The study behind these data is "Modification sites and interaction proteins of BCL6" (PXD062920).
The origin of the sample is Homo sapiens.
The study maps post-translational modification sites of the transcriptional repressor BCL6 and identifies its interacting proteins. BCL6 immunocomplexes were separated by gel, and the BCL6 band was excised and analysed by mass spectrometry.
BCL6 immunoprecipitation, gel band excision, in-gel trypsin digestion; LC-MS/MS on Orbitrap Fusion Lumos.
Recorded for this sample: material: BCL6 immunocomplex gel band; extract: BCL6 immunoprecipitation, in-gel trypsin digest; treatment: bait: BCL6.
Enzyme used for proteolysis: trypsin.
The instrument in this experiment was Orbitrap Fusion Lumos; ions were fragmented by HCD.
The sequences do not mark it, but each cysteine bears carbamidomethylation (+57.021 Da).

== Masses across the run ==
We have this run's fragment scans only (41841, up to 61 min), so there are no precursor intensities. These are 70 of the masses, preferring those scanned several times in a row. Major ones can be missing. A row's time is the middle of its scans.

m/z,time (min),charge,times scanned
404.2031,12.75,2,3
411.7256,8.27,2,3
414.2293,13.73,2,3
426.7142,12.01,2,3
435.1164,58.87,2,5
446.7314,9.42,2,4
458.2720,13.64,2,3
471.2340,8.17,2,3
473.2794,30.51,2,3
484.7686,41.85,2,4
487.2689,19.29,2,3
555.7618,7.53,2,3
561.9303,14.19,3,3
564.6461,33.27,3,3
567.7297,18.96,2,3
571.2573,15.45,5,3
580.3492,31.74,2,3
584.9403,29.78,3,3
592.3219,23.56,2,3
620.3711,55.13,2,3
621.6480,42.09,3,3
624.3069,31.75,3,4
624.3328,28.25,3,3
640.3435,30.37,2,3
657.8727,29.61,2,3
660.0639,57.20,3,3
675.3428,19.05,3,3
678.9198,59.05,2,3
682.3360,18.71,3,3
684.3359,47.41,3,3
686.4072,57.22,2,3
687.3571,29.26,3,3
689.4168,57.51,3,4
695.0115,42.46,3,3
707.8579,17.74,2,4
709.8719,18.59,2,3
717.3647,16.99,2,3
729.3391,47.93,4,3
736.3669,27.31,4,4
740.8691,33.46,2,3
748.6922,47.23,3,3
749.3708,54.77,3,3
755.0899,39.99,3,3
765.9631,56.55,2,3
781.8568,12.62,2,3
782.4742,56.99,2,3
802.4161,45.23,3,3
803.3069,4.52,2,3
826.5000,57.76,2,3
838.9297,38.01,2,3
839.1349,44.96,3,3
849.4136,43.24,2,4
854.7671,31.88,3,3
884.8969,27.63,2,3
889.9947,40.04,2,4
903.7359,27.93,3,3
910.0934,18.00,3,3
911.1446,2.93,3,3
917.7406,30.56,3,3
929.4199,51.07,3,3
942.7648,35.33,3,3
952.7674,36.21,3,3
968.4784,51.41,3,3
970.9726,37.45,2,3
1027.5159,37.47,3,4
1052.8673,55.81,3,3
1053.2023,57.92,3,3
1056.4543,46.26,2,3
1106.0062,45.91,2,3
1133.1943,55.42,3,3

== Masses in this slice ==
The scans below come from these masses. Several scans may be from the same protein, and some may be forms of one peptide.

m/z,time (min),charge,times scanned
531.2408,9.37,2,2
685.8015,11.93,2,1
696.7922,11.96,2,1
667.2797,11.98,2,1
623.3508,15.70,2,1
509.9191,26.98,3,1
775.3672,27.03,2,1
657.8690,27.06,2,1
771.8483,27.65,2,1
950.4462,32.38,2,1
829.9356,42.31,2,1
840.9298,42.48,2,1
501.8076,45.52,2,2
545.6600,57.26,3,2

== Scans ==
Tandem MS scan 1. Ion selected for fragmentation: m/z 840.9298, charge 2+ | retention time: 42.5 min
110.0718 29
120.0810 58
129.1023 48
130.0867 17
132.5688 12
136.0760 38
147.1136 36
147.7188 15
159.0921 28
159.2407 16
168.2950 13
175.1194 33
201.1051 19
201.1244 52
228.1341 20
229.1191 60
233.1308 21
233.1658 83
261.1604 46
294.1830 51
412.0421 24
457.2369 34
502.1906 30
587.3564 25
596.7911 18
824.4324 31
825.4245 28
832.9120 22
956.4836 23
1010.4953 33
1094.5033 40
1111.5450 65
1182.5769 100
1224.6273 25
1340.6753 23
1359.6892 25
Rank 1: LDLDLTADSQPPVFK with a sodium ion in place of a proton (+21.982 Da) (unlocalised) (prob. 90%)
Source protein: Transcription intermediary factor 1-beta (TRIM28, Q13263)
Labelled peaks: imm(F) (120.08) | y1-H2O (129.10) | y1-NH3 (130.09) | y1 (147.11) | a2 (201.12) | b2 (229.12) | y2 (294.18) | b4 (457.24) | y5 (587.36) | y9 (1010.50) | b10 (1094.50) | y10 (1111.55) | y11 (1224.63)

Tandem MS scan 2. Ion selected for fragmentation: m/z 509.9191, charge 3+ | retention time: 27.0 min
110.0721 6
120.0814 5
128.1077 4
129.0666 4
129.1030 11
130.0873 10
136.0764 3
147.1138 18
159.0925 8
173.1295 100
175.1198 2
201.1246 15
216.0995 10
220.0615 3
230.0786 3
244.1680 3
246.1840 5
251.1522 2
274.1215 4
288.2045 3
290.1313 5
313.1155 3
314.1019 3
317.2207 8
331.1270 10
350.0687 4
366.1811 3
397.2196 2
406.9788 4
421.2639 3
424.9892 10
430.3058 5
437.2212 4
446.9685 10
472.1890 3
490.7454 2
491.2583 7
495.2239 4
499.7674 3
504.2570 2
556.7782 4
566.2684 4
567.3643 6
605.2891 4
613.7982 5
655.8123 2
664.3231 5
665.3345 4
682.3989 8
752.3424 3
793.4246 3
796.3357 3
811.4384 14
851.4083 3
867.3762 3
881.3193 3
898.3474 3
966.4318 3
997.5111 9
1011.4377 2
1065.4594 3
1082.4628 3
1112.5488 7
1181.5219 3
Rank 1: SLTNDWEDHLAVK (prob. 99%)
Source protein: Heat shock protein HSP 90-alpha (HSP90AA1, P07900) (or a close relative)
Labelled peaks: imm(H) (110.07) | y1-H2O (129.10) | y1-NH3 (130.09) | y1 (147.11) | imm(W) (159.09) | a2 (173.13) | b2 (201.12) | int TN (216.10) | int ND (230.08) | y2 (246.18) | int HL (251.15) | int TND-H2O (313.12) | y3 (317.22) | int TND (331.13) | int DHL (366.18) | y7-H2O++ (397.22) | y4 (430.31) | int DHLA (437.22) | y8-NH3++ (490.75) | int EDHL (495.22) | y9++ (556.78) | y5 (567.36) | y10-NH3++ (605.29) | y10++ (613.80) | y11-NH3++ (655.81) | y11++ (664.32) | y6 (682.40) | y7-H2O (793.42) | y7 (811.44) | y8 (997.51) | y9 (1112.55)

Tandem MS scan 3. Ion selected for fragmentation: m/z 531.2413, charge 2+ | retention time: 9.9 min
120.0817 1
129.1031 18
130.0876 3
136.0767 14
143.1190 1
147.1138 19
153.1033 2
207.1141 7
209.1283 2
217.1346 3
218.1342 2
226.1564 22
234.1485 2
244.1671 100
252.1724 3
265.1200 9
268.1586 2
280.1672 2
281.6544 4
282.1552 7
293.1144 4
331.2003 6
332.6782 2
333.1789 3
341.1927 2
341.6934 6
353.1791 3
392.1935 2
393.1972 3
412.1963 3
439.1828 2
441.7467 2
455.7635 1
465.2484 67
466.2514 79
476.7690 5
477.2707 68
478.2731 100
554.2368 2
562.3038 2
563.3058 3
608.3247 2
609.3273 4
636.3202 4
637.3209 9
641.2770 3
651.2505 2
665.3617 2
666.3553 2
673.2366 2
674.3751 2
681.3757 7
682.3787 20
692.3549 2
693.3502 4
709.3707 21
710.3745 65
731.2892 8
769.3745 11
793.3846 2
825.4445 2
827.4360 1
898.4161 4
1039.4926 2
Rank 1: YESLTDPSK with a sodium ion in place of a proton (+21.982 Da) (unlocalised) (prob. 40%)
Source protein: Heat shock protein HSP 90-alpha (HSP90AA1, P07900) (or a close relative), if the peptide is right
Labelled peaks: y1-H2O (129.10) | y1-NH3 (130.09) | imm(Y) (136.08) | y1 (147.11) | y2 (234.15) | a2 (265.12) | b2 (293.11) | y3 (331.20) | b6 (731.29) | y7 (769.37) | y8 (898.42)

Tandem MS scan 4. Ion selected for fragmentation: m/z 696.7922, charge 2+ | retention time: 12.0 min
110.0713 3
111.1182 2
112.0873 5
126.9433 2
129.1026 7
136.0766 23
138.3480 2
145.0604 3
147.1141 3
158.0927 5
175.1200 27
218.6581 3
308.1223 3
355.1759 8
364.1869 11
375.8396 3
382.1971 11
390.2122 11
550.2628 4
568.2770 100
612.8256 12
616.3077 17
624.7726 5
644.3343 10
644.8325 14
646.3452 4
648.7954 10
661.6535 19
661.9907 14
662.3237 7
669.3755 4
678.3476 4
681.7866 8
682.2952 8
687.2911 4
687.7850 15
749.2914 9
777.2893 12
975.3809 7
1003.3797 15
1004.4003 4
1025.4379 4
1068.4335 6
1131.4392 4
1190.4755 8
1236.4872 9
Rank 1: SGYGFNEPEQSR and a sodium ion in place of a proton (+21.982 Da), position not fixed by the fragments (prob. 90%)
Source protein: DBIRD complex subunit ZNF326 (ZNF326, Q5BKZ1)
Labelled peaks: imm(R-NH3) (112.09) | imm(Y) (136.08) | b2 (145.06) | y1-NH3 (158.09) | y1 (175.12) | b3 (308.12) | y3 (390.21) | y5 (616.31) | y10++ (624.77) | prec-H2O++ (687.79) | a7 (749.29) | b7 (777.29) | a9 (975.38) | b9 (1003.38) | y9-NH3 (1068.43) | b10 (1131.44)

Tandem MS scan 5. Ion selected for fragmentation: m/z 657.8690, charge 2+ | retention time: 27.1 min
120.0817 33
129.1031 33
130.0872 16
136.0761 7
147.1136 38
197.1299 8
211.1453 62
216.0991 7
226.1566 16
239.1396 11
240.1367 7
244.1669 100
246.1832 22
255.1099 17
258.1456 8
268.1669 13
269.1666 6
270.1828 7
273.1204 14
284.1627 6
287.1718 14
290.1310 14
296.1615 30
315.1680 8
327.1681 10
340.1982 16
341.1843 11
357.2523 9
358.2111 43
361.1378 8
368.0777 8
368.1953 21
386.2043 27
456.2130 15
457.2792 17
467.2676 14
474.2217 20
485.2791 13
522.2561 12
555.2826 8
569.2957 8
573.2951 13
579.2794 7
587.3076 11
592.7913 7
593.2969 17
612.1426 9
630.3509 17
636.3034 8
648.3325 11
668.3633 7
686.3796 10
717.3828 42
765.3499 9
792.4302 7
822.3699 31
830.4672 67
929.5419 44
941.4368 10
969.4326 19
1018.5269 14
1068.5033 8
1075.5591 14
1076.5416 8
Rank 1: AGSGLVLSGSEIPK (prob. 99%)
Source protein: BCL-6 corepressor (BCOR, Q6W2J9)
Labelled peaks: y1-H2O (129.10) | y1-NH3 (130.09) | y1 (147.11) | b3 (216.10) | y2-H2O (226.16) | int SGL-H2O (240.14) | y2 (244.17) | b4-H2O (255.11) | int SGL (258.15) | int GLV (270.18) | b4 (273.12) | int GSGL (315.17) | y3 (357.25) | a5 (358.21) | int SGSE (361.14) | b5-H2O (368.20) | b5 (386.20) | a6 (457.28) | b6-H2O (467.27) | b6 (485.28) | y6 (630.35) | y7 (717.38) | y8 (830.47) | y9 (929.54)

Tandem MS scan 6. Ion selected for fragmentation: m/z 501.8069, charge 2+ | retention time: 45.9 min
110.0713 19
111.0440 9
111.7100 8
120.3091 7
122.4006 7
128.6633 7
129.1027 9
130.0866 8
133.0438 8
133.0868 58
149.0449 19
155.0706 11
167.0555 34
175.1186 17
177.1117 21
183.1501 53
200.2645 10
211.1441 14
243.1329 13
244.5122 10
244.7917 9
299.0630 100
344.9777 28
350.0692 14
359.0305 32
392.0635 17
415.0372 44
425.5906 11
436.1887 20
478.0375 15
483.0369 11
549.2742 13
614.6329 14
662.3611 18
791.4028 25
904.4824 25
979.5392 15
Rank 1: no confident match

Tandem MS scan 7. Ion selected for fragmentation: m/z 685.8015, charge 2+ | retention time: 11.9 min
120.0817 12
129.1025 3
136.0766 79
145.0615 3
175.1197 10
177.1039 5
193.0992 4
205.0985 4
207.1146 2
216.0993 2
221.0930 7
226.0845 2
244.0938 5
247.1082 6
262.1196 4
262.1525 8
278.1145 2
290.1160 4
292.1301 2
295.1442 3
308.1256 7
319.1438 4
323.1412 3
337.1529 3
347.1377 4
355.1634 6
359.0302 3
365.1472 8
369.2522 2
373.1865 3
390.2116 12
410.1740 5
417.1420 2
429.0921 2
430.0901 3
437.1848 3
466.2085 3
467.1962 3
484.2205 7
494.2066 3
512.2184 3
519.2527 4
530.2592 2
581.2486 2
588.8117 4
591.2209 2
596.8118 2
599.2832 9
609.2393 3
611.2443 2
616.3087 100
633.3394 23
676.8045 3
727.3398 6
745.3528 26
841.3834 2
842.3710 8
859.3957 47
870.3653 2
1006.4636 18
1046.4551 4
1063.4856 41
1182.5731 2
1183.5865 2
Relative to scan 4, this peptide measures about 21.98 Da lighter. Shared peaks include that scan's b2, b3, y1, y3 and y5.
Rank 1: SGYGFNEPEQSR (prob. 99%)
Source protein: DBIRD complex subunit ZNF326 (ZNF326, Q5BKZ1)
Labelled peaks: imm(F) (120.08) | imm(Y) (136.08) | b2 (145.06) | y1 (175.12) | int GF-CO (177.10) | int GY-CO (193.10) | int GF (205.10) | int QS (216.10) | int GY (221.09) | int NE-H2O (226.08) | int NE (244.09) | int FN (262.12) | y2 (262.15) | int GYG (278.11) | b3-H2O (290.12) | b3 (308.13) | int GFN (319.14) | a4 (337.15) | b4-H2O (347.14) | int PEQ (355.16) | b4 (365.15) | y3-NH3 (373.19) | y3 (390.21) | a5 (484.22) | b5-H2O (494.21) | b5 (512.22) | y4 (519.25) | y5-NH3 (599.28) | b6-NH3 (609.24) | y5 (616.31) | prec-H2O++ (676.80) | y6-H2O (727.34) | y6 (745.35) | y7-H2O (841.38) | y7-NH3 (842.37) | y7 (859.40) | y8 (1006.46) | y9-NH3 (1046.46) | y9 (1063.49)

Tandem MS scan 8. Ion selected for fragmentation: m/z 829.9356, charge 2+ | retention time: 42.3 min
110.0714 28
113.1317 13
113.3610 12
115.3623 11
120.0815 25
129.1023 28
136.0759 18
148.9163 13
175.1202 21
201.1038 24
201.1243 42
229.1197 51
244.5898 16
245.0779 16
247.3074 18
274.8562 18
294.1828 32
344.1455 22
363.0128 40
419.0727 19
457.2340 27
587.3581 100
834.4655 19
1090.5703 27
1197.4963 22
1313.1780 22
Against scan 1, this peptide measures about 21.99 Da lighter. The peaks in common include scan 1's b2, b4, y2 and y5.
Rank 1: LDLDLTADSQPPVFK (prob. 90%)
Source protein: Transcription intermediary factor 1-beta (TRIM28, Q13263)
Labelled peaks: imm(F) (120.08) | y1-H2O (129.10) | a2 (201.12) | b2 (229.12) | y2 (294.18) | int DLD (344.15) | b4 (457.23) | y5 (587.36)

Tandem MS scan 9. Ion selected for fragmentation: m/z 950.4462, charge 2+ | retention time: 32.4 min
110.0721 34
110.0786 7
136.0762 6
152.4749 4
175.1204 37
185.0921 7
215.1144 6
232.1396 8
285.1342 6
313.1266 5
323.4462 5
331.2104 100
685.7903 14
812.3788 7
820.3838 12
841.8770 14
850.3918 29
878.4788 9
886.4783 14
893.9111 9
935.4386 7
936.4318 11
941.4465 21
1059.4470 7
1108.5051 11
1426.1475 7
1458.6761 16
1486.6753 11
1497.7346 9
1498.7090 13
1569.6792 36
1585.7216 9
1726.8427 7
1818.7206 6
Rank 1: LSPPYSSPQEFAQDVGR plus a sodium ion in place of a proton (+21.982 Da), site not determined (prob. 40%)
Source protein: Transcription intermediary factor 1-beta (TRIM28, Q13263), if the peptide is right
Labelled peaks: imm(Y) (136.08) | y1 (175.12) | int SP (185.09) | y2-NH3 (215.11) | y2 (232.14) | y3 (331.21) | y15-NH3++ (841.88) | y15++ (850.39) | y16++ (893.91) | prec-H2O++ (941.45) | b10 (1108.51) | b14 (1569.68)

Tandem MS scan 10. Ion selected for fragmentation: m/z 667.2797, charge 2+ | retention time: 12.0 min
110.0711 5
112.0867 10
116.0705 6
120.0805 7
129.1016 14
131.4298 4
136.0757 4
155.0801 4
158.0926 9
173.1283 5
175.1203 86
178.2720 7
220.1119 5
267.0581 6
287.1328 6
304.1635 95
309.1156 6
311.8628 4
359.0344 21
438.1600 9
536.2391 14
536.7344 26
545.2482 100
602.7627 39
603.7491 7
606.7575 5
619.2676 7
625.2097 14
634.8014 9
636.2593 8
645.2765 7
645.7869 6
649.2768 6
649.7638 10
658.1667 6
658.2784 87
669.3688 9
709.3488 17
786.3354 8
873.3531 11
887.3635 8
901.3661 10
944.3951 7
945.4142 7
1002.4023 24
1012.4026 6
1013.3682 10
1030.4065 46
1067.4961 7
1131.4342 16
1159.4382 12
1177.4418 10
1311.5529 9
Rank 1: EDQTEYLEER + a sodium ion in place of a proton (+21.982 Da) (site open) (prob. 90%)
Source protein: Heat shock protein HSP 90-alpha (HSP90AA1, P07900) (or a close relative)
Labelled peaks: imm(R-NH3) (112.09) | imm(Y) (136.08) | y1-NH3 (158.09) | y1 (175.12) | b2 (267.06) | y2-NH3 (287.13) | y2 (304.16) | b5 (625.21) | prec-H2O++ (658.28) | y5 (709.35) | b7 (901.37) | a8 (1002.40) | b8-H2O (1012.40) | b8-NH3 (1013.37) | b8 (1030.41) | y8 (1067.50) | b9 (1159.44)

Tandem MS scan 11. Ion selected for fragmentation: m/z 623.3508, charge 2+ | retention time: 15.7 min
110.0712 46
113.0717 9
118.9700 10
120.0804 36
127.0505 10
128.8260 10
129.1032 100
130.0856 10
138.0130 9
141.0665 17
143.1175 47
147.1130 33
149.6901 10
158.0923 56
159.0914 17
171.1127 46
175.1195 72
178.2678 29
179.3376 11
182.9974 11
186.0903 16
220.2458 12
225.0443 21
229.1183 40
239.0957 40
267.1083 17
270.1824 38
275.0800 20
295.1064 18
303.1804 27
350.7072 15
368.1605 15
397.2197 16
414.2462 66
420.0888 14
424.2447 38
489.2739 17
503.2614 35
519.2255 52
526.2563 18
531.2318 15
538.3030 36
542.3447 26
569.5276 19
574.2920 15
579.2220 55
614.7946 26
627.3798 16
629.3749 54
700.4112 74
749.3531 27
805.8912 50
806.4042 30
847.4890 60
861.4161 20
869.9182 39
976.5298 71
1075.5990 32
Rank 1: GIVEFASKPAAR (prob. 99%)
Source protein: Splicing factor, proline- and glutamine-rich (SFPQ, P23246)
Labelled peaks: imm(F) (120.08) | a2 (143.12) | y1-NH3 (158.09) | b2 (171.11) | y1 (175.12) | int VE (229.12) | b3 (270.18) | y7++ (350.71) | y4-NH3 (397.22) | y4 (414.25) | y8++ (424.24) | int IVEF (489.27) | y10++ (538.30) | y5 (542.34) | y6 (629.37) | y7 (700.41) | y8 (847.49) | y9 (976.53) | y10 (1075.60)

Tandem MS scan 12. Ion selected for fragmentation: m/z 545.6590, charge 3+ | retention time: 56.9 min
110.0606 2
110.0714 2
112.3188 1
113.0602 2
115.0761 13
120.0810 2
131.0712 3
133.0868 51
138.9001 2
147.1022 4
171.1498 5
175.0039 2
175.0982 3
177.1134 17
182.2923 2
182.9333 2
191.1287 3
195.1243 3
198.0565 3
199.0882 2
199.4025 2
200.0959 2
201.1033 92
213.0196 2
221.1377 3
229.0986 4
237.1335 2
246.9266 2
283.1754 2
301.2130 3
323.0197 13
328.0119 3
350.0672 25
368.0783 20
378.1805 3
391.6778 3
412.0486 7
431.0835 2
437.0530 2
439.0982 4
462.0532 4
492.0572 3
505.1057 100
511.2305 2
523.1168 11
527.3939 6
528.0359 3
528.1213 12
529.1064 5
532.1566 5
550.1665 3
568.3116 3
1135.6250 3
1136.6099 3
Rank 1: no peptide assigned

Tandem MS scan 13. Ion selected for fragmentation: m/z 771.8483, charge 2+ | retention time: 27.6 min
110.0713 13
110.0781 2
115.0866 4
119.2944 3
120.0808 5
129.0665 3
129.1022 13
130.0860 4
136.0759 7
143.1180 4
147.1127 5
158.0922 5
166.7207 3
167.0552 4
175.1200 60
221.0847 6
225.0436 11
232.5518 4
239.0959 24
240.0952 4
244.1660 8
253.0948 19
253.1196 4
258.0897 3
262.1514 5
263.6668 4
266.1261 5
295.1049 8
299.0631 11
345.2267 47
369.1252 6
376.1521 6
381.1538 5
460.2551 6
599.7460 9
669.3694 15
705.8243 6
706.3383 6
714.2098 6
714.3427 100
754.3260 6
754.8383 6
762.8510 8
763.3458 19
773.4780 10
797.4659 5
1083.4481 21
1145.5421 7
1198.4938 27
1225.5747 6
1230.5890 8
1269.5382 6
Rank 1: DHQYQFLEDAVR with a sodium ion in place of a proton (+21.982 Da) (unlocalised) (prob. 90%)
Source protein: Transcription intermediary factor 1-beta (TRIM28, Q13263)
Labelled peaks: imm(H) (110.07) | imm(F) (120.08) | imm(Y) (136.08) | y1-NH3 (158.09) | y1 (175.12) | b2 (253.09) | int HQ (266.13) | y3 (345.23) | b3 (381.15) | y4 (460.26) | b9++ (599.75) | y11-NH3++ (705.82) | y11++ (714.34) | prec-H2O++ (762.85) | prec-NH3++ (763.35) | b8 (1083.45) | b9 (1198.49)

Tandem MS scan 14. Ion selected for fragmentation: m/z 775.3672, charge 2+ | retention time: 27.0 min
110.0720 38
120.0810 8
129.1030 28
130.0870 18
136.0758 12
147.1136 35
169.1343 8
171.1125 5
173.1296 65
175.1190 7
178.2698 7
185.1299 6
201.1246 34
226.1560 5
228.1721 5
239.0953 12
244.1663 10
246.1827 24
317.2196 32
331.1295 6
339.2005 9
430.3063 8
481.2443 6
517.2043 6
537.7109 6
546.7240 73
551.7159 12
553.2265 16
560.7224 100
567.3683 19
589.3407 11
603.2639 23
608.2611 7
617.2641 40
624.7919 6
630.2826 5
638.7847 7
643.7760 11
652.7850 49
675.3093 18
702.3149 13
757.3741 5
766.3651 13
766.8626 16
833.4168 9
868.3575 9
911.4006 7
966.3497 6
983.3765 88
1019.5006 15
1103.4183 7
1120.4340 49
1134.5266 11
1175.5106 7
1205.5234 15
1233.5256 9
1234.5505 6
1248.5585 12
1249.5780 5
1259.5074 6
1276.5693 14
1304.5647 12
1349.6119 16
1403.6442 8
Compared with scan 2, the neutral mass is about 21.98 Da heavier. The peaks in common include that scan's b2, y1, y2, y3, y4 and y5. Moved by the same mass, divided by the ion's charge: scan 2's y7 to 833.42, y8 to 1019.50, y9 to 1134.53, y10++ to 624.79, y11++ to 675.31.
Rank 1: SLTNDWEDHLAVK, carrying a sodium ion in place of a proton (+21.982 Da) at an undetermined site (prob. 90%)
Source protein: Heat shock protein HSP 90-alpha (HSP90AA1, P07900) (or a close relative)
Labelled peaks: imm(H) (110.07) | y1-H2O (129.10) | y1-NH3 (130.09) | y1 (147.11) | int AV (171.11) | a2 (173.13) | int LA (185.13) | b2 (201.12) | y2-H2O (228.17) | y2 (246.18) | y3 (317.22) | int TND (331.13) | y4 (430.31) | int TNDW (517.20) | b9-H2O++ (551.72) | b9++ (560.72) | y5 (567.37) | b10-H2O++ (608.26) | b10++ (617.26) | y10++ (624.79) | b11-H2O++ (643.78) | b11++ (652.79) | y11++ (675.31) | b12++ (702.31) | prec-H2O++ (766.37) | prec-NH3++ (766.86) | y7 (833.42) | b7 (868.36) | b8-NH3 (966.35) | b8 (983.38) | y8 (1019.50) | b9-NH3 (1103.42) | b9 (1120.43) | y9 (1134.53) | a10 (1205.52) | b10 (1233.53) | y10 (1248.56) | a11 (1276.57) | b11 (1304.56) | y11 (1349.61) | b12 (1403.64)

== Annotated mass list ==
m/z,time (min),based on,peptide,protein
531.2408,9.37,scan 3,"YESLTDPSK plus a sodium ion in place of a proton (+21.982 Da), site not determined (only a guess)","HSP90AA1 (or a close relative), if the peptide is right"
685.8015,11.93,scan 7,SGYGFNEPEQSR,ZNF326
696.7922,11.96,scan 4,"SGYGFNEPEQSR and a sodium ion in place of a proton (+21.982 Da), position not fixed by the fragments",ZNF326
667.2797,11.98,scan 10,EDQTEYLEER + a sodium ion in place of a proton (+21.982 Da) (site open),HSP90AA1 (or a close relative)
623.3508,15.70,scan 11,GIVEFASKPAAR,SFPQ
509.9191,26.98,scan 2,SLTNDWEDHLAVK,HSP90AA1 (or a close relative)
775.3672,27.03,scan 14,SLTNDWEDHLAVK with a sodium ion in place of a proton (+21.982 Da) (unlocalised),HSP90AA1 (or a close relative)
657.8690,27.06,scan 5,AGSGLVLSGSEIPK,BCOR
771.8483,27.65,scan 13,"DHQYQFLEDAVR and a sodium ion in place of a proton (+21.982 Da), position not fixed by the fragments",TRIM28
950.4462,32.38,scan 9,"LSPPYSSPQEFAQDVGR and a sodium ion in place of a proton (+21.982 Da), position not fixed by the fragments (only a guess)","TRIM28, if the peptide is right"
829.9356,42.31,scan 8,LDLDLTADSQPPVFK,TRIM28
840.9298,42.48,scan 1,"LDLDLTADSQPPVFK, carrying a sodium ion in place of a proton (+21.982 Da) at an undetermined site",TRIM28
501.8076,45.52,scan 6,unlabelled,-
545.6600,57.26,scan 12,unlabelled,-

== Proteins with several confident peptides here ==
- Scans 1, 8 and 13: 2 peptides of Transcription intermediary factor 1-beta (TRIM28, Q13263). These scans cover residues 239-250 and 493-507 of its 835 residues. Scan 9 may belong here too.
- Scans 2, 10 and 14: 2 peptides of Heat shock protein HSP 90-alpha (HSP90AA1, P07900). These scans cover residues 192-201 and 315-327 of its 732 residues. Each could also come from a close relative. Scan 3 may belong here too.